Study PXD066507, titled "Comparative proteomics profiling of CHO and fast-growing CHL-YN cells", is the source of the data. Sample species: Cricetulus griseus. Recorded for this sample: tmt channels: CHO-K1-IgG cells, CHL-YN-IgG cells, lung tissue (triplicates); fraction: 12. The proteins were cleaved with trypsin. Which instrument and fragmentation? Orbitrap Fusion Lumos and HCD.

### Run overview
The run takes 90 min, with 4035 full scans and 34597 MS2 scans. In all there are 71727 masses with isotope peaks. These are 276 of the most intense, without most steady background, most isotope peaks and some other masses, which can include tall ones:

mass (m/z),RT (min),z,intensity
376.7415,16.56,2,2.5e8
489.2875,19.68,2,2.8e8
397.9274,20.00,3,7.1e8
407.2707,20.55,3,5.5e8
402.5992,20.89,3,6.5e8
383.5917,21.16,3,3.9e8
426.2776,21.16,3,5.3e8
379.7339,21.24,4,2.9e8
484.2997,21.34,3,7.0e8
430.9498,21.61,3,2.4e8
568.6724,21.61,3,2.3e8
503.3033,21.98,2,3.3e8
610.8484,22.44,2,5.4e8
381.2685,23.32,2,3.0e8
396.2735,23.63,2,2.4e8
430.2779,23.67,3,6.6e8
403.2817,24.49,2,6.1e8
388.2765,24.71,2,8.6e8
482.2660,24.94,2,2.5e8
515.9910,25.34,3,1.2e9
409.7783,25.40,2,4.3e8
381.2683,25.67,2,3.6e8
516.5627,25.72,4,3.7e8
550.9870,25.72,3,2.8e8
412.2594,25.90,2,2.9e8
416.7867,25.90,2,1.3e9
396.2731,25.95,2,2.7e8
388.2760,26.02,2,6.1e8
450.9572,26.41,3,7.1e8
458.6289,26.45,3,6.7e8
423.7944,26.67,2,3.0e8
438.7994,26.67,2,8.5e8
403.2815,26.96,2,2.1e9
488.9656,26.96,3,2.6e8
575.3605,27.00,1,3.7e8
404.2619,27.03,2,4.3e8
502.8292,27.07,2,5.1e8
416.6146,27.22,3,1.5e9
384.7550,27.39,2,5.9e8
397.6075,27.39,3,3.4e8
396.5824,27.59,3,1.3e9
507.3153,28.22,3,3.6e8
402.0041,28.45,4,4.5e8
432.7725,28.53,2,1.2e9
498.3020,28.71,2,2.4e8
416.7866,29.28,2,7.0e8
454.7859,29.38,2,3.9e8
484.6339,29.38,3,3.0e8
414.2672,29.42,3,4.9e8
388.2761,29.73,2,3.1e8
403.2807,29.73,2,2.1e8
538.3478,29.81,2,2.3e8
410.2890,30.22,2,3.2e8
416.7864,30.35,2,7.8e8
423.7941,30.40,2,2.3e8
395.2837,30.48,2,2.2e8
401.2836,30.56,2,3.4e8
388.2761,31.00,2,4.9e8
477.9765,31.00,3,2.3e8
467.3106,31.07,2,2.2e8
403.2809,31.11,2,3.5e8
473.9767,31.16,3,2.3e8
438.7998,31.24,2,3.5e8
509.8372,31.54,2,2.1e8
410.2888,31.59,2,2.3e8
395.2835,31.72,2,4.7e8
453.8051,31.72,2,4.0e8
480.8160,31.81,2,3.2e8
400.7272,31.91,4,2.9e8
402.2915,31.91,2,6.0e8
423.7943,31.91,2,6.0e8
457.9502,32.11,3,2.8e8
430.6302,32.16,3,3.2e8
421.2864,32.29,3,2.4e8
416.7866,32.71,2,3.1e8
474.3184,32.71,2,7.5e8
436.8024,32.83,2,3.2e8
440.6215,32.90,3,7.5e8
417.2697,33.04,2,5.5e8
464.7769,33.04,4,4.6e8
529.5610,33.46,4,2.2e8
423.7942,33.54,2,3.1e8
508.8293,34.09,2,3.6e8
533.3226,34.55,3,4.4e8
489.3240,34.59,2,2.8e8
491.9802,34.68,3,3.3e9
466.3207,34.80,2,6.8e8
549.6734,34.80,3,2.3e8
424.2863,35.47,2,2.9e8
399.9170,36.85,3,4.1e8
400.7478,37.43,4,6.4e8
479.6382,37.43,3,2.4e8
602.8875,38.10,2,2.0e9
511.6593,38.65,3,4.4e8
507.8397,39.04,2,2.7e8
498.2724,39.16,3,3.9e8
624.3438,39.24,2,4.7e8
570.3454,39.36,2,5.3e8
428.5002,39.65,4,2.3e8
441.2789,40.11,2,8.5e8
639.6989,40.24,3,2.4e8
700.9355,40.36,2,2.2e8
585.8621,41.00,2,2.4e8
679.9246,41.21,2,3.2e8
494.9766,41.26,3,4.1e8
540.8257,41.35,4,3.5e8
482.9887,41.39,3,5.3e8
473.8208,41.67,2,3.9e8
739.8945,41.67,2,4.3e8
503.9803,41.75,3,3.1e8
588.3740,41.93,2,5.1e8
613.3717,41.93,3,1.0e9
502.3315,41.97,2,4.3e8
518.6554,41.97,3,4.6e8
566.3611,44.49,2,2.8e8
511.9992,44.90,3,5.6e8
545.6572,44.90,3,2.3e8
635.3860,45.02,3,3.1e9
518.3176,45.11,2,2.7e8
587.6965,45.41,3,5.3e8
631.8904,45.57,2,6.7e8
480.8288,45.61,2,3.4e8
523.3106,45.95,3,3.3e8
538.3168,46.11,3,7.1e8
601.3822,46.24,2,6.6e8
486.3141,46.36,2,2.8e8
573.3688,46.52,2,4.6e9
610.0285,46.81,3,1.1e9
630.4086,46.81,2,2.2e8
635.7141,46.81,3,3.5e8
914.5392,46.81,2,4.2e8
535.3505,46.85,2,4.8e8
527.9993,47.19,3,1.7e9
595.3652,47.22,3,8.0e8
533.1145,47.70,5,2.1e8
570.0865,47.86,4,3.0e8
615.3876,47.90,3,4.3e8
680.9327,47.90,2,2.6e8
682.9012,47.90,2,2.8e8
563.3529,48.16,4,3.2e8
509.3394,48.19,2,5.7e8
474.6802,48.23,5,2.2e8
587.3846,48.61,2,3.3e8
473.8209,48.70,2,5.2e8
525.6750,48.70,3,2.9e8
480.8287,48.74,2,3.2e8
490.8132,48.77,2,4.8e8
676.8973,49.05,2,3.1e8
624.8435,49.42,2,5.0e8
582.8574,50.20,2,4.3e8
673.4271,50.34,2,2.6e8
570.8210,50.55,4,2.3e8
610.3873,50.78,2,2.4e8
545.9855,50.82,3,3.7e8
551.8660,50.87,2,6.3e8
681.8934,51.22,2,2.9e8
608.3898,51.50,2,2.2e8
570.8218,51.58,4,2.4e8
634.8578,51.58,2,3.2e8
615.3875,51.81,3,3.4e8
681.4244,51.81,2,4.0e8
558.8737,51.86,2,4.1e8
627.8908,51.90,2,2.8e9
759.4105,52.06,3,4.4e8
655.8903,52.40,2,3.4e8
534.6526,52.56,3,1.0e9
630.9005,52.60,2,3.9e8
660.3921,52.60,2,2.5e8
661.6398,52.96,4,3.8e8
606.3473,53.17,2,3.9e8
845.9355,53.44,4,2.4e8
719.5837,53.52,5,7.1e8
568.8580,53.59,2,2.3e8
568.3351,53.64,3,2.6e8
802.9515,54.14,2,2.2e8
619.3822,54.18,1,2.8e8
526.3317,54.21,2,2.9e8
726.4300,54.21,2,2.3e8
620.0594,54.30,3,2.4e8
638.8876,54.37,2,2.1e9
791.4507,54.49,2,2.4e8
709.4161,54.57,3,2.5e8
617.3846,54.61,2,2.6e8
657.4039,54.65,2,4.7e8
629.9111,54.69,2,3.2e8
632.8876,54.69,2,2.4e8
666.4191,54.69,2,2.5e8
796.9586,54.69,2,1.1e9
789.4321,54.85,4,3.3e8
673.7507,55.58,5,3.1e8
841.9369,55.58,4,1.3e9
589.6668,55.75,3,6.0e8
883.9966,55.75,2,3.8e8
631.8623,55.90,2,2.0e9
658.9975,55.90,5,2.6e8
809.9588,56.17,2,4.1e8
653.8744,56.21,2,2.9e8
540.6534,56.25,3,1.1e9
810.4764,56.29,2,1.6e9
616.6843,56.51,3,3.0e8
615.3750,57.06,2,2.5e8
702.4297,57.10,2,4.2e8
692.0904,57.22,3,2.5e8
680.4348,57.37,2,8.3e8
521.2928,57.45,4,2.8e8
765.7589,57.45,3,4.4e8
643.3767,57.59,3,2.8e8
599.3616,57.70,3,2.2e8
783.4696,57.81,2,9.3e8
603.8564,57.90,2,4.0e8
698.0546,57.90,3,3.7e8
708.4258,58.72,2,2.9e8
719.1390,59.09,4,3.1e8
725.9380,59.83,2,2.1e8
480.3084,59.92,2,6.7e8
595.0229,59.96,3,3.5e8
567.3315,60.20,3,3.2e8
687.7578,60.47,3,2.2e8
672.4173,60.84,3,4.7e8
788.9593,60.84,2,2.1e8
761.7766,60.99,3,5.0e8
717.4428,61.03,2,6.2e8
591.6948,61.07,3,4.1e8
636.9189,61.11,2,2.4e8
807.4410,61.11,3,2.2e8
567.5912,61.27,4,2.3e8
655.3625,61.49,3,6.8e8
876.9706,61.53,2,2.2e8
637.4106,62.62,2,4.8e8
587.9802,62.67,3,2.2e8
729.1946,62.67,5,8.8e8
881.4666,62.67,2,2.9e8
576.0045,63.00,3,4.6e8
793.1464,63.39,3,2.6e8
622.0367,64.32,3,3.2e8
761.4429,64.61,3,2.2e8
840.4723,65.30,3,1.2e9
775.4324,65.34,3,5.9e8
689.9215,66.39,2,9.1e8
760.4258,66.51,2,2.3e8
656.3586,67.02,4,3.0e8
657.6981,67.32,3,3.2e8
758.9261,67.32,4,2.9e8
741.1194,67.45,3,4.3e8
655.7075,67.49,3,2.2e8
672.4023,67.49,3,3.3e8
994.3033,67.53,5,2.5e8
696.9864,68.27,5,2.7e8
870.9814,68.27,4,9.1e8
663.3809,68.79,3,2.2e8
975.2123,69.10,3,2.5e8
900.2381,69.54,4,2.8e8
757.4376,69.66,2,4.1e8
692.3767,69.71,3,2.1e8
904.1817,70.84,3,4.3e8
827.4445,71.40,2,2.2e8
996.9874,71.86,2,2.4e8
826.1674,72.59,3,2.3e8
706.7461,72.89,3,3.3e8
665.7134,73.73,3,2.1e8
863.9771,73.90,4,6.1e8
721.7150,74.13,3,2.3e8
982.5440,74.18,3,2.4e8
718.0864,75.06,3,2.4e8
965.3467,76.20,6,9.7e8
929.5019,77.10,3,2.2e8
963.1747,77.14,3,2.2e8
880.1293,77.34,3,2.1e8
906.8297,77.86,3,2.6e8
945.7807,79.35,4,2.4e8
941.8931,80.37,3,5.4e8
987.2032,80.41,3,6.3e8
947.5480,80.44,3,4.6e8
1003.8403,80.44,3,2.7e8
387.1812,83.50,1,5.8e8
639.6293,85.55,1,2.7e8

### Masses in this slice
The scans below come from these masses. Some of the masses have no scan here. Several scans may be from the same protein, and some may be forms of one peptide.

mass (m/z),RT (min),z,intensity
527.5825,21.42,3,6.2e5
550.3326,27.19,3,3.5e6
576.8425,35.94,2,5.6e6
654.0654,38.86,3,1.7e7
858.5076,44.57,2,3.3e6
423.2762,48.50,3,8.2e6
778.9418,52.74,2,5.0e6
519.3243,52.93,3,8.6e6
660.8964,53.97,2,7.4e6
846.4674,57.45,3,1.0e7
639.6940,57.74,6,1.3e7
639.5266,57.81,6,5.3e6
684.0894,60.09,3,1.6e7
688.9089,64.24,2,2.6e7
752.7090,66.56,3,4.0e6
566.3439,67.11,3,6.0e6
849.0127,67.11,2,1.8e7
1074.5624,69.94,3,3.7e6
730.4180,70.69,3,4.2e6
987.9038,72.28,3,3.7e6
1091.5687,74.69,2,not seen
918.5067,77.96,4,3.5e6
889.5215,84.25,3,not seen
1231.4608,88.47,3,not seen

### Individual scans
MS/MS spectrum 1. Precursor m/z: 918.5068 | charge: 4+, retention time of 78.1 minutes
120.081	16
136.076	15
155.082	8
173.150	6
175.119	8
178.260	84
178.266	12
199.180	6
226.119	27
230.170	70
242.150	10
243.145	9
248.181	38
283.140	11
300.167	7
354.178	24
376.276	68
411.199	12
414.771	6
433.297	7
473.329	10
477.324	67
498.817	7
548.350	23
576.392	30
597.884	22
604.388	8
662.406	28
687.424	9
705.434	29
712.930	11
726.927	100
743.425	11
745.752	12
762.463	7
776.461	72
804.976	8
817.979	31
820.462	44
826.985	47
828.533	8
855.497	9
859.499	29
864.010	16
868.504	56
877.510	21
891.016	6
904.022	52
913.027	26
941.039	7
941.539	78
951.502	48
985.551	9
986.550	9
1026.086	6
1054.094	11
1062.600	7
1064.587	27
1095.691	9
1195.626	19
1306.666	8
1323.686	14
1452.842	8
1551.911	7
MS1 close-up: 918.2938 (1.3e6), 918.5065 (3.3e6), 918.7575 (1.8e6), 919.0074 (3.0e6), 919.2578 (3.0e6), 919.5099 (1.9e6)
Matches:
* (tmt)-GSPK(tmt)PAVVEEVTTAGPQQIQMLMDEVTK(tmt) [99%]
Source protein: Methionine--tRNA ligase, cytoplasmic (Mars1, A0A9J7F5X6)
Marked peaks: 155.082 [internal GP], 226.119 [internal PQ], 230.170 [intact tag], 242.150 [internal QI], 283.140 [internal GPQ], 354.178 [internal PQQ], 376.276 [y1], 411.199 [internal GPQQ], 414.771 [b4^2], 477.324 [y2], 498.817 [b6^2], 548.350 [b7^2], 576.392 [y3], 597.884 [b8^2], 662.406 [b9^2], 687.424 [y4-H2O], 705.434 [y4], 726.927 [b10^2], 776.461 [b11^2], 817.979 [b12-H2O^2], 820.462 [y5], 826.985 [b12^2], 828.533 [b4], 868.504 [b13-H2O^2], 877.510 [b13^2], 904.022 [b14-H2O^2], 913.027 [b14^2], 941.539 [b15^2], 951.502 [y6], 1054.094 [b17^2], 1064.587 [y7], 1095.691 [b7], 1195.626 [y8], 1306.666 [y9-NH3], 1323.686 [y9], 1452.842 [b10], 1551.911 [b11]

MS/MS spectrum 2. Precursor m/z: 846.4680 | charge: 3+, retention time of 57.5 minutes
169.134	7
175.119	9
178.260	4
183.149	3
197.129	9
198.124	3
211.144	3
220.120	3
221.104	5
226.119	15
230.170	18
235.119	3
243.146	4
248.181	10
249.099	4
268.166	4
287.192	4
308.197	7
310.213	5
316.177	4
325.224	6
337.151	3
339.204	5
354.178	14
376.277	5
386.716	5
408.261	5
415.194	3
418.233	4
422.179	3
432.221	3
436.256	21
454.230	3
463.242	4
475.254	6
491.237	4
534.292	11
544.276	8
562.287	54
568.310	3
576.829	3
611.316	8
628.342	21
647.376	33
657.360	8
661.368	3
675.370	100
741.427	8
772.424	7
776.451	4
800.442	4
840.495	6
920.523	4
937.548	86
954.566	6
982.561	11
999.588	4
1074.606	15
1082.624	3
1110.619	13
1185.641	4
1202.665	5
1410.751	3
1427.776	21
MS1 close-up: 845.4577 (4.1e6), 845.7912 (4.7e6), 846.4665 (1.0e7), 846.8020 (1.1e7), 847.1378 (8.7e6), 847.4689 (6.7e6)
Matches:
* (tmt)-GMGSLPPLQPQQHPVLPVAGER [99%]
Source protein: Methionine--tRNA ligase, cytoplasmic (Mars1, A0A9J7F5X6)
Marked peaks: 169.134 [internal PV-CO], 175.119 [y1], 183.149 [internal LP-CO], 197.129 [internal PV], 198.124 [internal QP-CO], 211.144 [internal LP], 226.119 [internal QP], 230.170 [intact tag], 235.119 [internal HP], 268.166 [internal PVA], 287.192 [b1], 308.197 [internal LPP], 310.213 [internal PVL], 339.204 [internal PLQ], 354.178 [internal QPQ], 415.194 [y4-NH3], 418.233 [b2], 432.221 [y4], 436.256 [internal PPLQ], 454.230 [internal PVAGE], 475.254 [b3], 491.237 [internal PQQH], 534.292 [a4], 544.276 [b4-H2O], 562.287 [b4], 611.316 [y6-NH3], 628.342 [y6], 647.376 [a5], 657.360 [b5-H2O], 661.368 [internal PPLQPQ], 675.370 [b5], 741.427 [y7], 772.424 [b6], 840.495 [y8], 920.523 [y9-NH3], 937.548 [y9], 954.566 [a8], 982.561 [b8], 1074.606 [y10], 1082.624 [a9], 1110.619 [b9], 1185.641 [y11-NH3], 1202.665 [y11], 1410.751 [y13-NH3], 1427.776 [y13]

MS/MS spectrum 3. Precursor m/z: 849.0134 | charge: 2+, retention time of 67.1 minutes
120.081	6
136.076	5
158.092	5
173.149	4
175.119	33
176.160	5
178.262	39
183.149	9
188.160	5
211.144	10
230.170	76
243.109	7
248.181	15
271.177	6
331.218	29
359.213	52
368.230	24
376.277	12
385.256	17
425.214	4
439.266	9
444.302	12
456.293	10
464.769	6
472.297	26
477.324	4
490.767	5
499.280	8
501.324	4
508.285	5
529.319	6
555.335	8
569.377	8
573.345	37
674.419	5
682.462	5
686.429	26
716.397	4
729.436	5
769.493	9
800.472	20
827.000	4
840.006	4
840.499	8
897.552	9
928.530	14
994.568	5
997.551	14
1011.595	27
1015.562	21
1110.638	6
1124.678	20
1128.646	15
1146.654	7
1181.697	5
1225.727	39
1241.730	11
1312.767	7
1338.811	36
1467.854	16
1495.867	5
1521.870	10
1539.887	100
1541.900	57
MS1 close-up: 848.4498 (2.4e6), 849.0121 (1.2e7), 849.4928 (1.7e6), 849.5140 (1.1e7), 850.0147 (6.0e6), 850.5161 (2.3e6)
Matches:
* (tmt)-EITINQSLLAPLR [99%]
Source protein: Keratin, type II cytoskeletal 7 (LOC100771838, A0A9J7JC58) (or a close relative)
Marked peaks: 158.092 [y1-NH3], 175.119 [y1], 183.149 [internal PL-CO], 211.144 [internal PL], 230.170 [intact tag], 243.109 [internal NQ], 271.177 [y2-NH3], 331.218 [a1], 359.213 [b1], 368.230 [y3-NH3], 385.256 [y3], 439.266 [y4-NH3], 444.302 [a2], 456.293 [y4], 472.297 [b2], 555.335 [b3-H2O], 569.377 [y5], 573.345 [b3], 682.462 [y6], 686.429 [b4], 769.493 [y7], 800.472 [b5], 840.006 [precursor-H2O^2], 840.499 [precursor-NH3^2], 897.552 [y8], 928.530 [b6], 994.568 [y9-NH3], 997.551 [b7-H2O], 1011.595 [y9], 1015.562 [b7], 1110.638 [b8-H2O], 1124.678 [y10], 1128.646 [b8], 1225.727 [y11], 1241.730 [b9], 1312.767 [b10], 1338.811 [y12]

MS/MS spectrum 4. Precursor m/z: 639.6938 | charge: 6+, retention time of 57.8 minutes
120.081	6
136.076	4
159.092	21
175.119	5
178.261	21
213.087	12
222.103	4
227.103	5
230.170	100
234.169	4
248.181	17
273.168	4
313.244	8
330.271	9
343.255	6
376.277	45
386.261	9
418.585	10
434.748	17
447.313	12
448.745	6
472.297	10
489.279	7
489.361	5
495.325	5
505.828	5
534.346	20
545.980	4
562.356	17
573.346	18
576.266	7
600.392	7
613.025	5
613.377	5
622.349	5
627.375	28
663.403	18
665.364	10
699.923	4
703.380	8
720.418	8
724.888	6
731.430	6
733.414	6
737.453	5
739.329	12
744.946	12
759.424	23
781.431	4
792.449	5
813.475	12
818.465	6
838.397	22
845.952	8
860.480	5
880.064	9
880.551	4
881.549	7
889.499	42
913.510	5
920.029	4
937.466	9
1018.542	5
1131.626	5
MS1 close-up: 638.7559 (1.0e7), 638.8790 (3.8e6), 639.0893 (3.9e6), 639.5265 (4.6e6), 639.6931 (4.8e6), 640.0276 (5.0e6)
Matches:
* (tmt)-IETWHK(tmt)PDLGTQENVHK(tmt)LEPETWK(tmt) with an M+1 precursor [99%]
Source protein: Phosphatidylinositol transfer protein alpha isoform (Pitpna, A0A9J7GF23)
Marked peaks: 159.092 [imm(W)], 213.087 [internal PD], 227.103 [internal EP], 230.170 [intact tag], 273.168 [y2-NH3^2], 343.255 [b1], 376.277 [y1], 418.585 [b6^3], 448.745 [b5^2], 472.297 [b2], 489.279 [b8^3], 495.325 [internal HK(tmt)], 545.980 [b10^3], 562.356 [y2], 573.346 [b3], 600.392 [internal K(tmt)LE], 622.349 [b12^3], 627.375 [b6^2], 663.403 [y3], 665.364 [b13^3], 703.380 [b14^3], 731.430 [a4], 733.414 [b8^2], 737.453 [internal HK(tmt)LE], 744.946 [y8^2], 759.424 [b4], 792.449 [y4], 813.475 [y9^2], 818.465 [b10^2], 889.499 [y5], 920.029 [y11^2], 1018.542 [y6], 1131.626 [y7]

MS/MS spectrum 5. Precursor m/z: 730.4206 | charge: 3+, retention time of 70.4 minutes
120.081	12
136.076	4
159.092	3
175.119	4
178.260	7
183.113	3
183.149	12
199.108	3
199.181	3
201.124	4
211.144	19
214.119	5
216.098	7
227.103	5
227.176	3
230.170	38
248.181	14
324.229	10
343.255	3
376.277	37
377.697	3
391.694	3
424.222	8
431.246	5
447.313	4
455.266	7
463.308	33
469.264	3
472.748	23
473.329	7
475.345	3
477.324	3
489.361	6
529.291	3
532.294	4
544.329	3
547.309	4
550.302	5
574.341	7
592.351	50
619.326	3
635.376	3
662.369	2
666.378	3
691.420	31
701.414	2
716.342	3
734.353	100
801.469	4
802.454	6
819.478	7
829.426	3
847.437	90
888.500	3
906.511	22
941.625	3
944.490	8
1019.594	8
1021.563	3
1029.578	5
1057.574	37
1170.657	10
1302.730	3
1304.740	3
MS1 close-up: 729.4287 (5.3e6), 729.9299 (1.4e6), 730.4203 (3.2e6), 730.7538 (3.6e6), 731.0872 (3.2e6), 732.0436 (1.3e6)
Matches:
* (tmt)-SNTSDIPLLLSQVESK(tmt) [99%]
Source protein: LOW QUALITY PROTEIN: protein FAM98B isoform X2 (Fam98b, A0A9J7JLZ0)
Marked peaks: 183.113 [internal LS-H2O], 183.149 [internal IP-CO], 199.181 [internal LL-CO], 201.124 [internal LS], 211.144 [internal IP], 216.098 [internal NT], 227.176 [internal LL], 230.170 [intact tag], 324.229 [internal IPL], 376.277 [y1], 431.246 [b2], 463.308 [y2], 532.294 [b3], 574.341 [y3-H2O], 592.351 [y3], 619.326 [b4], 691.420 [y4], 716.342 [b5-H2O], 734.353 [b5], 801.469 [y5-H2O], 802.454 [y5-NH3], 819.478 [y5], 829.426 [b6-H2O], 847.437 [b6], 888.500 [y6-H2O], 906.511 [y6], 944.490 [b7], 1019.594 [y7], 1029.578 [a8], 1057.574 [b8], 1170.657 [b9]

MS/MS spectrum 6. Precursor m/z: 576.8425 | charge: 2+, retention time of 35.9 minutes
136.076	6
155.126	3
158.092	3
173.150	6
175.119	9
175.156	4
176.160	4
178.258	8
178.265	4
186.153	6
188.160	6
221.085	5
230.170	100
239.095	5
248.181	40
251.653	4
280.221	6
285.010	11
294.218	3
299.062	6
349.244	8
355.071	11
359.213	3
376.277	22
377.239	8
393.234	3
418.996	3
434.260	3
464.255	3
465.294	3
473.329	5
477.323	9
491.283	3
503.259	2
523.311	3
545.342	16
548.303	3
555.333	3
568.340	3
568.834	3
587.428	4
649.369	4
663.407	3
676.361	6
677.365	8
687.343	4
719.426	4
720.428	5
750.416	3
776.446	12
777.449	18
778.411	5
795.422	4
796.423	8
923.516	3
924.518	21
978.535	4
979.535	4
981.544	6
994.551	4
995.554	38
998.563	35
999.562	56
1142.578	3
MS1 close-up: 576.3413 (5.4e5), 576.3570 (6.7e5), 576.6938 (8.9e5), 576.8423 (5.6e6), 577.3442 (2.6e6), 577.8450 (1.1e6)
Matches:
* (tmt)-FGGGQTK(tmt) [90%]
Source protein: Methionine--tRNA ligase, cytoplasmic (Mars1, A0A9J7F5X6)
Marked peaks: 230.170 [intact tag], 349.244 [a1], 376.277 [y1], 377.239 [b1], 434.260 [b2], 477.323 [y2], 491.283 [b3], 548.303 [b4], 676.361 [b5], 719.426 [y5], 776.446 [y6]

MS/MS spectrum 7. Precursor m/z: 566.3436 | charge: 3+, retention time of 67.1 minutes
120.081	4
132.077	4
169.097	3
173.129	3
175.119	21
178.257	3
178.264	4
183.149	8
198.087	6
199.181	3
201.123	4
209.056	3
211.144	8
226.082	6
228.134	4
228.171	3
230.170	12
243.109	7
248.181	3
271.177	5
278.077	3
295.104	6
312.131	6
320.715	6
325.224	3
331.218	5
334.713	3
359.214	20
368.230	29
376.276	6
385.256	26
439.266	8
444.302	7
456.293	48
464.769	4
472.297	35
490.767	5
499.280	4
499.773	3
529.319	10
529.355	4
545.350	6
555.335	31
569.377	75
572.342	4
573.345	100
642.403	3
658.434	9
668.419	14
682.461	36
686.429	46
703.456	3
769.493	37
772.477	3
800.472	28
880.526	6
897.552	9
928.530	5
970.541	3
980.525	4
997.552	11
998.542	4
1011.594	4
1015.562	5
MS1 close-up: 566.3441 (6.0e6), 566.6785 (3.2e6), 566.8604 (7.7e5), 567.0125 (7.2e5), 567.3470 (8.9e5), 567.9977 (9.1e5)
The same neutral mass as scan 3, in a different charge state and at about the same time. Recurring here: scan 3's y1, y3, y4, y5, y6, y7, y8 and y9.
Matches:
* (tmt)-EITINQSLLAPLR [99%]
Source protein: Keratin, type II cytoskeletal 7 (LOC100771838, A0A9J7JC58) (or a close relative)
Marked peaks: 169.097 [internal AP], 173.129 [internal SL-CO], 175.119 [y1], 183.149 [internal PL-CO], 201.123 [internal SL], 211.144 [internal PL], 228.134 [internal IN], 230.170 [intact tag], 243.109 [internal NQ], 271.177 [y2-NH3], 331.218 [a1], 359.214 [b1], 368.230 [y3-NH3], 385.256 [y3], 439.266 [y4-NH3], 444.302 [a2], 456.293 [y4], 472.297 [b2], 545.350 [a3], 555.335 [b3-H2O], 569.377 [y5], 573.345 [b3], 658.434 [a4], 668.419 [b4-H2O], 682.461 [y6], 686.429 [b4], 769.493 [y7], 772.477 [a5], 800.472 [b5], 880.526 [y8-NH3], 897.552 [y8], 928.530 [b6], 997.552 [b7-H2O], 998.542 [b7-NH3], 1011.594 [y9], 1015.562 [b7]

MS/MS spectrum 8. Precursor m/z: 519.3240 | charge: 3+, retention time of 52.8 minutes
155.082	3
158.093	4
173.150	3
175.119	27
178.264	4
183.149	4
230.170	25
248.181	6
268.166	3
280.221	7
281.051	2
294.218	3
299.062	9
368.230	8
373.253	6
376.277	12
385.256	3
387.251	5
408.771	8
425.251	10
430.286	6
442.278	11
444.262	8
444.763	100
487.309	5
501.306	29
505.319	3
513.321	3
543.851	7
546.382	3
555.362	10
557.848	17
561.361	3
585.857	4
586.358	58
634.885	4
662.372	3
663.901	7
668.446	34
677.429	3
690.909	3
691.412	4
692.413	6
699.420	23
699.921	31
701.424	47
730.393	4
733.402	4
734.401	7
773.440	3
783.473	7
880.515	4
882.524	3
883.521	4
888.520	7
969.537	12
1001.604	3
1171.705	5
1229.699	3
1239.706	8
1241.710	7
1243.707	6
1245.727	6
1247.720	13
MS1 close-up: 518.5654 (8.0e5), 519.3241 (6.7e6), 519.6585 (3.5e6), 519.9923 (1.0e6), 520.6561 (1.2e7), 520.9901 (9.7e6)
Matches:
* (tmt)-K(tmt)GEDILGPLR [99%]
Source protein: Methionine--tRNA ligase, cytoplasmic (Mars1, A0A9J7F5X6)
Marked peaks: 155.082 [internal GP], 158.093 [y1-NH3], 175.119 [y1], 230.170 [intact tag], 268.166 [internal LGP], 294.218 [b1^2], 368.230 [y3-NH3], 385.256 [y3], 387.251 [b3^2], 425.251 [y4-NH3], 442.278 [y4], 444.763 [b4^2], 501.306 [b5^2], 513.321 [precursor-H2O^3], 555.362 [y5], 557.848 [b6^2], 586.358 [b7^2], 634.885 [b8^2], 668.446 [y6], 783.473 [y7], 888.520 [b4], 969.537 [y9], 1001.604 [b5], 1171.705 [b7]

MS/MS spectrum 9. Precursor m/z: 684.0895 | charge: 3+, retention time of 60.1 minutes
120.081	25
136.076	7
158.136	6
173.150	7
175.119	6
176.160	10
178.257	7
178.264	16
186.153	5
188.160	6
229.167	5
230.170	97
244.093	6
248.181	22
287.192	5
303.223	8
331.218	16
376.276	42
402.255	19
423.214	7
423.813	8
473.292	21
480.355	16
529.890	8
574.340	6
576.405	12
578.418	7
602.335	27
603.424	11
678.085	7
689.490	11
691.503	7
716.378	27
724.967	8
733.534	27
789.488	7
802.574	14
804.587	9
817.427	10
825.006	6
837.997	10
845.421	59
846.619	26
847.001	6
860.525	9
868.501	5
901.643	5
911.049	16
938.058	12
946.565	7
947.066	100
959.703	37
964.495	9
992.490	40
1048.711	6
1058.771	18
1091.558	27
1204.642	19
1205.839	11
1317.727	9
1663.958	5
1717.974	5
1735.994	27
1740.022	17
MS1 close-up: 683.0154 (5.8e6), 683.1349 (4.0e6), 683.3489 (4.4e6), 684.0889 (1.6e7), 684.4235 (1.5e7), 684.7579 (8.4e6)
Matches:
* (tmt)-TAAENEFVLLK(tmt)K(tmt) [99%]
Source protein: Keratin, type II cytoskeletal 7 (LOC100771838, A0A9J7JC58) (or a close relative)
Marked peaks: 120.081 [imm(F)], 230.170 [intact tag], 244.093 [internal EN], 303.223 [a1], 331.218 [b1], 376.276 [y1], 402.255 [b2], 423.813 [y3^2], 473.292 [b3], 480.355 [y4^2], 529.890 [y5^2], 574.340 [a4], 602.335 [b4], 603.424 [y6^2], 678.085 [precursor-H2O^3], 716.378 [b5], 724.967 [y8^2], 733.534 [y2], 789.488 [y9^2], 817.427 [a6], 825.006 [y10^2], 837.997 [b11^2], 845.421 [b6], 846.619 [y3], 860.525 [y11^2], 959.703 [y4], 964.495 [a7], 992.490 [b7], 1058.771 [y5], 1091.558 [b8], 1204.642 [b9], 1205.839 [y6], 1317.727 [b10]

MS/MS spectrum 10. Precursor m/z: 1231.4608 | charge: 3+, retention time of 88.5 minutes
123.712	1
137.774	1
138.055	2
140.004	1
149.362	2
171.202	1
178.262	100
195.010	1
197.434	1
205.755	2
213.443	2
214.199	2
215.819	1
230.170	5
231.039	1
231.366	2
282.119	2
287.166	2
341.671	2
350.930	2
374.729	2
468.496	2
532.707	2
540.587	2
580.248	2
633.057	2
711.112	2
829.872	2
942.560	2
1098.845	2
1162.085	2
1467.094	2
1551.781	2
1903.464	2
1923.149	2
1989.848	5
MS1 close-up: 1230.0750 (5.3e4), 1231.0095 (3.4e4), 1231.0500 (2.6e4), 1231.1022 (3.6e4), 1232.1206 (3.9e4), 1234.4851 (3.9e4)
Matches: no confident match

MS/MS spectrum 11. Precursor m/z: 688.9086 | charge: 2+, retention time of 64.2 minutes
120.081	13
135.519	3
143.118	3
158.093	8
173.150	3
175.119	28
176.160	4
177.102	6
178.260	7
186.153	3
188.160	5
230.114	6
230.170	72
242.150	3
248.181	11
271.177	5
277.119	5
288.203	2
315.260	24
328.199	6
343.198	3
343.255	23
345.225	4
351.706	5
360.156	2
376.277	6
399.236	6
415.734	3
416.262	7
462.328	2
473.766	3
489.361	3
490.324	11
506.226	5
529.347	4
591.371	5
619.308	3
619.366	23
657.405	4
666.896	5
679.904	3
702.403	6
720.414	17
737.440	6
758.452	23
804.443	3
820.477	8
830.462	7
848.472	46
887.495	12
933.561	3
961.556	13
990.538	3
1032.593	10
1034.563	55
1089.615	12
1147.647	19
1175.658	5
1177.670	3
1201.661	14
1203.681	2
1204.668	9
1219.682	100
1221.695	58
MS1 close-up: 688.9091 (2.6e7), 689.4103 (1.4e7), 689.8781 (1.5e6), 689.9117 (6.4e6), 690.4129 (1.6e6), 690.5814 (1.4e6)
Matches:
* (tmt)-IFETQIAGLR [99%]
Source protein: Keratin, type II cytoskeletal 7 (LOC100771838, A0A9J7JC58) (or a close relative)
Marked peaks: 120.081 [imm(F)], 158.093 [y1-NH3], 175.119 [y1], 230.114 [internal TQ], 230.170 [intact tag], 242.150 [internal QI], 271.177 [y2-NH3], 277.119 [internal FE], 288.203 [y2], 315.260 [a1], 328.199 [y3-NH3], 343.198 [internal TQI], 343.255 [b1], 345.225 [y3], 399.236 [y4-NH3], 416.262 [y4], 462.328 [a2], 490.324 [b2], 506.226 [internal FETQ], 529.347 [y5], 591.371 [a3], 619.366 [b3], 657.405 [y6], 679.904 [precursor-H2O^2], 702.403 [b4-H2O], 720.414 [b4], 758.452 [y7], 820.477 [a5], 830.462 [b5-H2O], 848.472 [b5], 887.495 [y8], 933.561 [a6], 961.556 [b6], 1032.593 [b7], 1034.563 [y9], 1089.615 [b8]

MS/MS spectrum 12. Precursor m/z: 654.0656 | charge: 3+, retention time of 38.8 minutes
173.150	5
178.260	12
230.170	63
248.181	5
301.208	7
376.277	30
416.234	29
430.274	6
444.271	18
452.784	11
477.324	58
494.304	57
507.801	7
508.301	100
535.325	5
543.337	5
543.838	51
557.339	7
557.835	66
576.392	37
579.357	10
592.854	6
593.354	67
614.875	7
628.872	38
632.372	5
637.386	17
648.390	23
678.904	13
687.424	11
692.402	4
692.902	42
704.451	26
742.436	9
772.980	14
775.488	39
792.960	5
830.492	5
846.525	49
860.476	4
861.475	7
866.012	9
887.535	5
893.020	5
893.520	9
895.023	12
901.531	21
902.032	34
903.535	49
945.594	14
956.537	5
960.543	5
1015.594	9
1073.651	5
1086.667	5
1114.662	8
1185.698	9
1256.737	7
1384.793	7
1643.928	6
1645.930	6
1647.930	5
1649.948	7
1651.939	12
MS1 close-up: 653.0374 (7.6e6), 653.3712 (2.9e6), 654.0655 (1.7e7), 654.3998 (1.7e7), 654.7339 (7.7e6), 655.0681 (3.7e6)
Matches:
* (tmt)-ADK(tmt)NQVAAQVTK(tmt) [99%]
Source protein: Methionine--tRNA ligase, cytoplasmic (Mars1, A0A9J7F5X6)
Marked peaks: 230.170 [intact tag], 301.208 [b1], 376.277 [y1], 416.234 [b2], 444.271 [b4^2], 477.324 [y2], 508.301 [b5^2], 557.835 [b6^2], 576.392 [y3], 593.354 [b7^2], 628.872 [b8^2], 648.390 [precursor-NH3^3], 687.424 [y4-NH3], 692.902 [b9^2], 704.451 [y4], 742.436 [b10^2], 772.980 [y10^2], 775.488 [y5], 792.960 [b11^2], 830.492 [y11^2], 846.525 [y6], 887.535 [b4], 945.594 [y7], 1015.594 [b5], 1073.651 [y8], 1086.667 [a6], 1114.662 [b6], 1185.698 [b7], 1256.737 [b8], 1384.793 [b9]

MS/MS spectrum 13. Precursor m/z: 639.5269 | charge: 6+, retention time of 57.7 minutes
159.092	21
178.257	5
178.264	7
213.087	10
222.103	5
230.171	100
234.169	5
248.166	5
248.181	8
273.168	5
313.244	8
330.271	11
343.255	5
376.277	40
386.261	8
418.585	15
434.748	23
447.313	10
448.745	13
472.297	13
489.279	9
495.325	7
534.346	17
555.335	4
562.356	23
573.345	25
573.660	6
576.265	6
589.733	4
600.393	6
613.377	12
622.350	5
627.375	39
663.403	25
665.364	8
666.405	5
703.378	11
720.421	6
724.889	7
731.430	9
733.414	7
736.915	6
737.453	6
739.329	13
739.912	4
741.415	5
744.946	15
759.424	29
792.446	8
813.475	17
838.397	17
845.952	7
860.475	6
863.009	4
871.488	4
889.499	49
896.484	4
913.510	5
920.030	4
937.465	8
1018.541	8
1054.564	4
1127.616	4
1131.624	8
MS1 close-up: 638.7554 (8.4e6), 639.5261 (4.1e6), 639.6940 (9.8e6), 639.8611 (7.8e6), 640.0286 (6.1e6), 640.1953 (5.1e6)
Matches:
* (tmt)-IETWHK(tmt)PDLGTQENVHK(tmt)LEPETWK(tmt) [99%]
Source protein: Phosphatidylinositol transfer protein alpha isoform (Pitpna, A0A9J7GF23)
Marked peaks: 159.092 [imm(W)], 213.087 [internal PD], 230.171 [intact tag], 273.168 [y2-NH3^2], 343.255 [b1], 376.277 [y1], 418.585 [b6^3], 448.745 [b5^2], 472.297 [b2], 489.279 [b8^3], 495.325 [internal HK(tmt)], 555.335 [b3-H2O], 562.356 [y2], 573.345 [b3], 600.393 [internal K(tmt)LE], 622.350 [b12^3], 627.375 [b6^2], 663.403 [y3], 665.364 [b13^3], 703.378 [b14^3], 731.430 [a4], 733.414 [b8^2], 737.453 [internal HK(tmt)LE], 741.415 [b4-H2O], 744.946 [y8^2], 759.424 [b4], 792.446 [y4], 813.475 [y9^2], 860.475 [y18^3], 863.009 [y10^2], 871.488 [y5-H2O], 889.499 [y5], 896.484 [b5], 920.030 [y11^2], 1018.541 [y6], 1054.564 [b14^2], 1127.616 [y15^2], 1131.624 [y7]
Likely interfering peptide: (tmt)-C(cam)ADYVVTGTWSAK(tmt) [z=3] - 447.313 [y2], 534.346 [y3], 576.265 [b3], 720.421 [y4], 739.329 [b4], 838.397 [b5], 937.465 [b6]

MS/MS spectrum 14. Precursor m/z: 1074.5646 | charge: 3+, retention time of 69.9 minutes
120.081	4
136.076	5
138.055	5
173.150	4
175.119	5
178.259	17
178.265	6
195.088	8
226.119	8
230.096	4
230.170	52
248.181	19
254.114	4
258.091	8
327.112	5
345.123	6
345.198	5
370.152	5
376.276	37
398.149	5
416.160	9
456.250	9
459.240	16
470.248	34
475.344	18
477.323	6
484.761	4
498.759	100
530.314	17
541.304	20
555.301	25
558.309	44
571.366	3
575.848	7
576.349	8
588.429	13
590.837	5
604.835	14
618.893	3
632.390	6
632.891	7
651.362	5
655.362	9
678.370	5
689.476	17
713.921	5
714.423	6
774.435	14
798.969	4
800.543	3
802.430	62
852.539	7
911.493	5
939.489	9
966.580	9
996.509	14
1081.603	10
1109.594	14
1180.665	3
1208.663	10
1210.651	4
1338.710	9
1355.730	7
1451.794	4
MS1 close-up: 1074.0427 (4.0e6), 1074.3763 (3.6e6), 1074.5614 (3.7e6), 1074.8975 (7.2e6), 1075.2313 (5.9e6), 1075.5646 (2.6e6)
Matches:
* (tmt)-DNVPFHGIVFPC(cam)SALGAEDNYTLVK(tmt) [99%]
Source protein: Methionine--tRNA ligase, cytoplasmic (Mars1, A0A9J7F5X6)
Marked peaks: 120.081 [imm(F)], 136.076 [imm(Y)], 195.088 [internal HG], 230.096 [internal PC(cam)-CO], 230.170 [intact tag], 258.091 [internal PC(cam)], 327.112 [internal PC(cam)S-H2O], 345.123 [internal PC(cam)S], 345.198 [b1], 376.276 [y1], 416.160 [internal PC(cam)SA], 459.240 [b2], 470.248 [b6^2], 475.344 [y2], 498.759 [b7^2], 530.314 [a3], 541.304 [y7^2], 555.301 [b8^2], 558.309 [b3], 588.429 [y3], 604.835 [b9^2], 651.362 [internal PFHGIV], 655.362 [b4], 678.370 [b10^2], 689.476 [y4], 774.435 [a5], 802.430 [b5], 852.539 [y5], 911.493 [a6], 939.489 [b6], 966.580 [y6], 996.509 [b7], 1081.603 [y7], 1109.594 [b8], 1180.665 [a9], 1208.663 [b9], 1210.651 [y8], 1338.710 [y10], 1355.730 [b10], 1451.794 [y11]

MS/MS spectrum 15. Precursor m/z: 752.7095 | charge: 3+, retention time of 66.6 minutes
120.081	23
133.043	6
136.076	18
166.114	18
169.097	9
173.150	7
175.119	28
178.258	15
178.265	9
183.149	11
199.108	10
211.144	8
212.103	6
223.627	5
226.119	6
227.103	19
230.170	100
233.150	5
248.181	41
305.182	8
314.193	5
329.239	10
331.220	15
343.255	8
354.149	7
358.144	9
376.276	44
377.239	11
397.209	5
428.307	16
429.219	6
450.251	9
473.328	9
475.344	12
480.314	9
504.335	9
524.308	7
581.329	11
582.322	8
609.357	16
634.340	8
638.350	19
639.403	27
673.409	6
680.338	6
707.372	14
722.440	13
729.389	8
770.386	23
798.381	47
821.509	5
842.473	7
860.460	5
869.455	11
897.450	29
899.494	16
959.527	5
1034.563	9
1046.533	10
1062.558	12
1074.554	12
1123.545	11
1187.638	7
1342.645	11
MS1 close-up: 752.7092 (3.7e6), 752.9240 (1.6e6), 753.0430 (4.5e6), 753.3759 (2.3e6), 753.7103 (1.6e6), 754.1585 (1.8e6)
Matches:
* (tmt)-FFGGC(cam)VPEMVLTQDDRR [99%]
Source protein: Methionine--tRNA ligase, cytoplasmic (Mars1, A0A9J7F5X6)
Marked peaks: 120.081 [imm(F)], 133.043 [imm(C(cam))], 166.114 [y2^2], 175.119 [y1], 223.627 [y3^2], 230.170 [intact tag], 314.193 [y2-NH3], 331.220 [y2], 358.144 [internal PEM], 377.239 [b1], 429.219 [y3-NH3], 524.308 [b2], 581.329 [b3], 638.350 [b4], 680.338 [y11^2], 770.386 [a5], 798.381 [b5], 869.455 [a6], 897.450 [b6], 1123.545 [b8], 1342.645 [y11-NH3]

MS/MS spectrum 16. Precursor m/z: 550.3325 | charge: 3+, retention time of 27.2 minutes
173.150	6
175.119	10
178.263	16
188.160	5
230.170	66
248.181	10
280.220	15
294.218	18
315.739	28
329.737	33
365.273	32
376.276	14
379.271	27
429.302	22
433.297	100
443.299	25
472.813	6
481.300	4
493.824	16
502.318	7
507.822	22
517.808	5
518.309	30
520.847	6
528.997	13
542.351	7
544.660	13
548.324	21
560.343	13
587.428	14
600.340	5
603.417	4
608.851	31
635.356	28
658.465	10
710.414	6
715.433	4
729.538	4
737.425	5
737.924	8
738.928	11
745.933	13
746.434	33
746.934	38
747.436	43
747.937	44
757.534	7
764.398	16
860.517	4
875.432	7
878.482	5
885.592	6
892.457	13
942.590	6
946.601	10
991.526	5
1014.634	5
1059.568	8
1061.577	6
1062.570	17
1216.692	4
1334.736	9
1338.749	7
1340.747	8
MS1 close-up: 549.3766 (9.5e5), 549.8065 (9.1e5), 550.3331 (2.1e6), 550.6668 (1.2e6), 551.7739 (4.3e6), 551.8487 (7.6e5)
Matches:
* (tmt)-K(tmt)AVQESN(deam)GK(tmt) [99%]
Source protein: Large ribosomal subunit protein uL22 (I79_013093, G3HQJ1)
Marked peaks: 230.170 [intact tag], 294.218 [b1^2], 329.737 [b2^2], 376.276 [y1], 379.271 [b3^2], 433.297 [y2], 443.299 [b4^2], 507.822 [b5^2], 544.660 [precursor-NH3^3], 548.324 [y3], 587.428 [b1], 600.340 [b7-NH3^2], 608.851 [b7^2], 635.356 [y4], 658.465 [b2], 729.538 [a3], 757.534 [b3], 764.398 [y5], 875.432 [y6-NH3], 885.592 [b4], 892.457 [y6], 991.526 [y7], 1014.634 [b5], 1062.570 [y8], 1216.692 [b7]

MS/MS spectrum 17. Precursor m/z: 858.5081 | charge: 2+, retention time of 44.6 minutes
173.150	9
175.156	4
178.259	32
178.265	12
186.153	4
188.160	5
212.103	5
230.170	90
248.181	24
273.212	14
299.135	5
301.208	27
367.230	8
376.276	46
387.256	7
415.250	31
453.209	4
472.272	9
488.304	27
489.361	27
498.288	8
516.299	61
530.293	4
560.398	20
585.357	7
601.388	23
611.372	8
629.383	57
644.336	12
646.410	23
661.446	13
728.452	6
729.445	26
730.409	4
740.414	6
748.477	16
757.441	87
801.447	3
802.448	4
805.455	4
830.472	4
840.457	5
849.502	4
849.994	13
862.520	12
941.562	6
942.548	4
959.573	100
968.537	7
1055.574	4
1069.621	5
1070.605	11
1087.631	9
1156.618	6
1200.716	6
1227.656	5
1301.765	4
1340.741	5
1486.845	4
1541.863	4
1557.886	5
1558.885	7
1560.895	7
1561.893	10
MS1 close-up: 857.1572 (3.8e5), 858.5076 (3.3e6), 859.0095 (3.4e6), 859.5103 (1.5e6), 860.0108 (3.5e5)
Matches:
* (tmt)-ANTLQPNSTALK(tmt) [99%]
Source protein: E3 ubiquitin/ISG15 ligase TRIM25 (Trim25, A0A8C2M594)
Marked peaks: 212.103 [internal PN], 230.170 [intact tag], 273.212 [a1], 299.135 [internal PNS], 301.208 [b1], 376.276 [y1], 387.256 [a2], 415.250 [b2], 488.304 [a3], 489.361 [y2], 498.288 [b3-H2O], 516.299 [b3], 560.398 [y3], 601.388 [a4], 611.372 [b4-H2O], 629.383 [b4], 661.446 [y4], 729.445 [a5], 740.414 [b5-NH3], 748.477 [y5], 757.441 [b5], 849.502 [precursor-H2O^2], 849.994 [precursor-NH3^2], 862.520 [y6], 941.562 [y7-H2O], 942.548 [y7-NH3], 959.573 [y7], 968.537 [b7], 1055.574 [b8], 1069.621 [y8-H2O], 1070.605 [y8-NH3], 1087.631 [y8], 1156.618 [b9], 1200.716 [y9], 1227.656 [b10], 1301.765 [y10], 1340.741 [b11]

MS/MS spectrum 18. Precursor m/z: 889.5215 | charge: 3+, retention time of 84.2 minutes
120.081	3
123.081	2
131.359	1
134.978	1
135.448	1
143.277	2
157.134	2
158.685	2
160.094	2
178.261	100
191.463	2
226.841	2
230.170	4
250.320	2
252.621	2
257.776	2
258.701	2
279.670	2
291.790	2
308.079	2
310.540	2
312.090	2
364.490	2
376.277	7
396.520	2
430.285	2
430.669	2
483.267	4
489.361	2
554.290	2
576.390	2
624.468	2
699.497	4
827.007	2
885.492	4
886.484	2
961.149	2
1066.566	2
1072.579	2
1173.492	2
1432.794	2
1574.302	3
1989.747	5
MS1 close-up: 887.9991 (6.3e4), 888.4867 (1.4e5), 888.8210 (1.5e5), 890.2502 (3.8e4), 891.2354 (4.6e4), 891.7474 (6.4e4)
Matches: none found

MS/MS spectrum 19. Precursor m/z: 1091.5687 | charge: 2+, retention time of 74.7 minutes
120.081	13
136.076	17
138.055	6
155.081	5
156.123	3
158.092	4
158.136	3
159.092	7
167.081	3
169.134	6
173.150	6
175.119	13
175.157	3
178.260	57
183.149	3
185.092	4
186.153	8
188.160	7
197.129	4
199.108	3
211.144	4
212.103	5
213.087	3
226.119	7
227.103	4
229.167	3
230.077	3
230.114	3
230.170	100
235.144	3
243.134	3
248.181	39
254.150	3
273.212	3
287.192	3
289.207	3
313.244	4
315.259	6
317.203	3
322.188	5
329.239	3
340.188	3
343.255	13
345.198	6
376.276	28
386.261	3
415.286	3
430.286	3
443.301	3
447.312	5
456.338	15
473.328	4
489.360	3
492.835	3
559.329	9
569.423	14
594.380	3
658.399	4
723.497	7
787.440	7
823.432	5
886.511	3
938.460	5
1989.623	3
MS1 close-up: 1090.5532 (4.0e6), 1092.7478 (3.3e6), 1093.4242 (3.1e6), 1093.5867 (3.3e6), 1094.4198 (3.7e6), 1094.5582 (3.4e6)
Matches:
* (tmt)-SLEVEVLEDDVSSVEFR with an M+1 precursor [90%]
Source protein: Nodal modulator 1 (LOC100752363, A0A3L7HFY2)
Marked peaks: 120.081 [imm(F)], 158.092 [y1-NH3], 175.119 [y1], 230.170 [intact tag], 289.207 [a1], 317.203 [b1], 322.188 [y2], 430.286 [b2], 559.329 [b3], 658.399 [b4], 787.440 [b5], 823.432 [y7], 886.511 [b6], 938.460 [y8]

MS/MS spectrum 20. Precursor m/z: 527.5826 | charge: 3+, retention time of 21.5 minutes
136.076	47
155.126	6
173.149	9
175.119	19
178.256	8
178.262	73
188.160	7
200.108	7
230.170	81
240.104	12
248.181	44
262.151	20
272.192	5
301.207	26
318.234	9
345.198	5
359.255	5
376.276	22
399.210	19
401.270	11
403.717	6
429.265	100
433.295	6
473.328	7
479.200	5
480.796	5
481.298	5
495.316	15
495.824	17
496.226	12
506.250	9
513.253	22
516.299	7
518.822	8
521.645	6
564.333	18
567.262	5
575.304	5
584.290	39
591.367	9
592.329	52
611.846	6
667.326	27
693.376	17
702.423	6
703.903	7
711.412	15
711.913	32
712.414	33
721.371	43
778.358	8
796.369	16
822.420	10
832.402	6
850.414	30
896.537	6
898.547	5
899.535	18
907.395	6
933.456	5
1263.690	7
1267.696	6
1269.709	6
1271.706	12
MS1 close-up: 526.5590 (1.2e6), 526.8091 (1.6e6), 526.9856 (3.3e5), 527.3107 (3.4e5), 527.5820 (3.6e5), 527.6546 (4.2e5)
Matches:
* (tmt)-AQYEEM(ox)ANHSR [99%]
Source protein: Keratin, type II cytoskeletal 7 (LOC100771838, A0A9J7JC58) (or a close relative)
Marked peaks: 136.076 [imm(Y)], 175.119 [y1], 200.108 [y3^2], 230.170 [intact tag], 262.151 [y2], 301.207 [b1], 399.210 [y3], 401.270 [a2], 429.265 [b2], 496.226 [y4-NH3], 506.250 [precursor-CH4SO^3], 513.253 [y4], 564.333 [a3], 567.262 [y5-NH3], 575.304 [b3-NH3], 584.290 [y5], 592.329 [b3], 667.326 [y6-CH4SO], 693.376 [a4], 721.371 [b4], 796.369 [y7-CH4SO], 822.420 [a5], 832.402 [b5-H2O], 850.414 [b5], 933.456 [b6-CH4SO]

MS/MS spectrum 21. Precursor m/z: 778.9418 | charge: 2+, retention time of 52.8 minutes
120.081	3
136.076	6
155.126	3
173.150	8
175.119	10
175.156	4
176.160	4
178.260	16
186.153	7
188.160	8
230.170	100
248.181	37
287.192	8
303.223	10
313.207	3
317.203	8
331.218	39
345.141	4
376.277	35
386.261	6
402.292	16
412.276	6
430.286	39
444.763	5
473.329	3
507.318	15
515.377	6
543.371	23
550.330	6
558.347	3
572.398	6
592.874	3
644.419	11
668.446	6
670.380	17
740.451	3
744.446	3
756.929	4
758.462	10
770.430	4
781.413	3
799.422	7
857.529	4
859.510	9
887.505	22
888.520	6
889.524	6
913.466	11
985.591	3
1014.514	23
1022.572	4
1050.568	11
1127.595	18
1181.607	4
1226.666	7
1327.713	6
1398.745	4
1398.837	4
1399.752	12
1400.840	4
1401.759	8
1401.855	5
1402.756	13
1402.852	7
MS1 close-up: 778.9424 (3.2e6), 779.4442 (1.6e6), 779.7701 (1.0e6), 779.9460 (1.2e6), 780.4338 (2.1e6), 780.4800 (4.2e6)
Matches:
* (tmt)-TVITNEYMK(tmt) [99%]
Source protein: Phosphatidylinositol transfer protein alpha isoform (Pitpna, A0A9J7GF23)
Marked peaks: 136.076 [imm(Y)], 230.170 [intact tag], 303.223 [a1], 331.218 [b1], 345.141 [internal TNE], 376.277 [y1], 402.292 [a2], 412.276 [b2-H2O], 430.286 [b2], 507.318 [y2], 515.377 [a3], 543.371 [b3], 644.419 [b4], 670.380 [y3], 740.451 [b5-H2O], 758.462 [b5], 770.430 [precursor-NH3^2], 781.413 [y4-H2O], 799.422 [y4], 859.510 [a6], 887.505 [b6], 913.466 [y5], 1014.514 [y6], 1022.572 [a7], 1050.568 [b7], 1127.595 [y7], 1181.607 [b8], 1226.666 [y8]

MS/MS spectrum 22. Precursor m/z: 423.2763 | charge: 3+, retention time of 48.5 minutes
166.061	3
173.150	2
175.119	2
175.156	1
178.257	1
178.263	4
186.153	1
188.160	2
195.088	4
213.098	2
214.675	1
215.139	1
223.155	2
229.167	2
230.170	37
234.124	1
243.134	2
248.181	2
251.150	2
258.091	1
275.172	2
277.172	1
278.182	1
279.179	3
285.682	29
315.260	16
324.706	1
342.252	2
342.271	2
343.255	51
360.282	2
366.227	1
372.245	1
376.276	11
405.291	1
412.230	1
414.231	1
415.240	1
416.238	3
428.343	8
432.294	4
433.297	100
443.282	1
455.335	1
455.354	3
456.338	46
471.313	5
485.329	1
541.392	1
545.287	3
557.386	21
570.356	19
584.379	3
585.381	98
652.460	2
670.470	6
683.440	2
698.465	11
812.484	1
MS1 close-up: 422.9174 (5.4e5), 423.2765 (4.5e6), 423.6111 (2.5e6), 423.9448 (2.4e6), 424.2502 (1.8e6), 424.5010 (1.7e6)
Matches:
* (tmt)-LIEIHGK(tmt) [99%]
Source protein: Nodal modulator 1 (LOC100752363, A0A3L7HFY2)
Marked peaks: 195.088 [internal HG], 215.139 [internal IE-CO], 223.155 [internal IH-CO], 230.170 [intact tag], 243.134 [internal IE], 251.150 [internal IH], 277.172 [y3-NH3^2], 285.682 [y3^2], 315.260 [a1], 343.255 [b1], 376.276 [y1], 428.343 [a2], 433.297 [y2], 456.338 [b2], 557.386 [a3], 570.356 [y3], 585.381 [b3], 670.470 [a4], 683.440 [y4], 698.465 [b4], 812.484 [y5]

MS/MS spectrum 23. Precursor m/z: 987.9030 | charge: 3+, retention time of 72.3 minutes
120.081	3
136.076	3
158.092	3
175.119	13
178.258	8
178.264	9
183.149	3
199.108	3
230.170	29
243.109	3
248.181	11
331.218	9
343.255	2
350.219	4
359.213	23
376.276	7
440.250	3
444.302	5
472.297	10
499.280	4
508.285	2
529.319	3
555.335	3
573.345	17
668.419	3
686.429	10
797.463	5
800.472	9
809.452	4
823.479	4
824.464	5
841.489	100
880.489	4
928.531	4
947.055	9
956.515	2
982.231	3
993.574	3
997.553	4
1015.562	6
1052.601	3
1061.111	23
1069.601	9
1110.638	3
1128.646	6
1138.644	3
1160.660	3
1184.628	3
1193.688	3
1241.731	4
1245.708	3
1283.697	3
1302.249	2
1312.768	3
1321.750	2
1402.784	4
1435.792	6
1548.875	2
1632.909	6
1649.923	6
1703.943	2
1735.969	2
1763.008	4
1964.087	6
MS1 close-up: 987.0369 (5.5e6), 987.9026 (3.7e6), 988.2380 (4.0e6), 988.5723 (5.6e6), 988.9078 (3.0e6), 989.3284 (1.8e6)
Against scan 3, the neutral mass is about 1264.67 Da heavier. The peaks in common include that scan's b4, b5, b6, b7, b8, b9, b10 and y1. Moved by the same mass: that scan's y3 to 1649.923 (y14 here).
Matches:
* (tmt)-EITINQSLLAPLRVDIDPTIQQVR [99%]
Source protein: Keratin, type II cytoskeletal 7 (LOC100771838, A0A9J7JC58) (or a close relative)
Marked peaks: 158.092 [y1-NH3], 175.119 [y1], 199.108 [internal PT], 230.170 [intact tag], 243.109 [internal NQ], 331.218 [a1], 359.213 [b1], 440.250 [internal PTIQ], 444.302 [a2], 472.297 [b2], 555.335 [b3-H2O], 573.345 [b3], 668.419 [b4-H2O], 686.429 [b4], 800.472 [b5], 823.479 [y7-H2O], 824.464 [y7-NH3], 841.489 [y7], 928.531 [b6], 947.055 [b15^2], 956.515 [y8], 982.231 [precursor-NH3^3], 997.553 [b7-H2O], 1015.562 [b7], 1052.601 [b17-NH3^2], 1061.111 [b17^2], 1069.601 [y9], 1110.638 [b8-H2O], 1128.646 [b8], 1138.644 [y20^2], 1184.628 [y10], 1241.731 [b9], 1245.708 [y22^2], 1283.697 [y11], 1302.249 [y23^2], 1312.768 [b10], 1632.909 [y14-NH3], 1649.923 [y14], 1703.943 [y15-NH3]

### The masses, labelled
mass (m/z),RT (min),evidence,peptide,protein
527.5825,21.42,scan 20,(tmt)-AQYEEM(ox)ANHSR,"Keratin, type II cytoskeletal 7 (A0A9J7JC58) (or a close relative)"
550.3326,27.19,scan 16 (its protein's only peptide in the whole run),(tmt)-K(tmt)AVQESN(deam)GK(tmt),Large ribosomal subunit protein uL22 (G3HQJ1) (rests on one peptide)
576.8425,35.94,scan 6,(tmt)-FGGGQTK(tmt),Mars1
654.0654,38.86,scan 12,(tmt)-ADK(tmt)NQVAAQVTK(tmt),Mars1
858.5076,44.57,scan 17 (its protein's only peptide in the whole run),(tmt)-ANTLQPNSTALK(tmt),Trim25 (rests on one peptide)
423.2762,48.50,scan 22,(tmt)-LIEIHGK(tmt),Nodal modulator 1 (A0A3L7HFY2)
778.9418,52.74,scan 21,(tmt)-TVITNEYMK(tmt),Pitpna
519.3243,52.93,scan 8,(tmt)-K(tmt)GEDILGPLR,Mars1
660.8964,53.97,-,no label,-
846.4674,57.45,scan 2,(tmt)-GMGSLPPLQPQQHPVLPVAGER,Mars1
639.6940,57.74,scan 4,(tmt)-IETWHK(tmt)PDLGTQENVHK(tmt)LEPETWK(tmt) with an M+1 precursor,Pitpna
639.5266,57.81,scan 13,(tmt)-IETWHK(tmt)PDLGTQENVHK(tmt)LEPETWK(tmt),Pitpna
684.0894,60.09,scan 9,(tmt)-TAAENEFVLLK(tmt)K(tmt),"Keratin, type II cytoskeletal 7 (A0A9J7JC58) (or a close relative)"
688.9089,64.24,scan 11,(tmt)-IFETQIAGLR,"Keratin, type II cytoskeletal 7 (A0A9J7JC58) (or a close relative)"
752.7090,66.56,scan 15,(tmt)-FFGGC(cam)VPEMVLTQDDRR,Mars1
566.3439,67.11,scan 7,(tmt)-EITINQSLLAPLR,"Keratin, type II cytoskeletal 7 (A0A9J7JC58) (or a close relative)"
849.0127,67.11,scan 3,(tmt)-EITINQSLLAPLR,"Keratin, type II cytoskeletal 7 (A0A9J7JC58) (or a close relative)"
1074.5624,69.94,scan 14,(tmt)-DNVPFHGIVFPC(cam)SALGAEDNYTLVK(tmt),Mars1
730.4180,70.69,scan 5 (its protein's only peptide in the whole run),(tmt)-SNTSDIPLLLSQVESK(tmt),Fam98b (rests on one peptide)
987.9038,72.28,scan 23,(tmt)-EITINQSLLAPLRVDIDPTIQQVR,"Keratin, type II cytoskeletal 7 (A0A9J7JC58) (or a close relative)"
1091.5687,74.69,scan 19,(tmt)-SLEVEVLEDDVSSVEFR with an M+1 precursor,Nodal modulator 1 (A0A3L7HFY2)
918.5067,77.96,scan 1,(tmt)-GSPK(tmt)PAVVEEVTTAGPQQIQMLMDEVTK(tmt),Mars1
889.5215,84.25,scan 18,no label,-
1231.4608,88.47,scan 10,no label,-

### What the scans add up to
- Scans 1, 2, 6, 8, 12, 14 and 15: 7 peptides of Methionine--tRNA ligase, cytoplasmic (Mars1, A0A9J7F5X6). These scans cover residues 109-118, 243-264, 555-579, 664-680, 817-851 and 864-875 of its 900 residues.
- Scans 3, 7, 9, 11, 20 and 23: 5 peptides of Keratin, type II cytoskeletal 7 (LOC100771838, A0A9J7JC58). These scans cover residues 60-83, 135-144, 183-194 and 261-271 of its 460 residues.
- Scans 4, 13 and 21: 2 peptides of Phosphatidylinositol transfer protein alpha isoform (Pitpna, A0A9J7GF23). These scans cover residues 112-120 and 127-150 of its 286 residues.
- Scans 19 and 22: 2 peptides of Nodal modulator 1 (LOC100752363, A0A3L7HFY2). These scans cover residues 565-581 and 787-793 of its 1217 residues.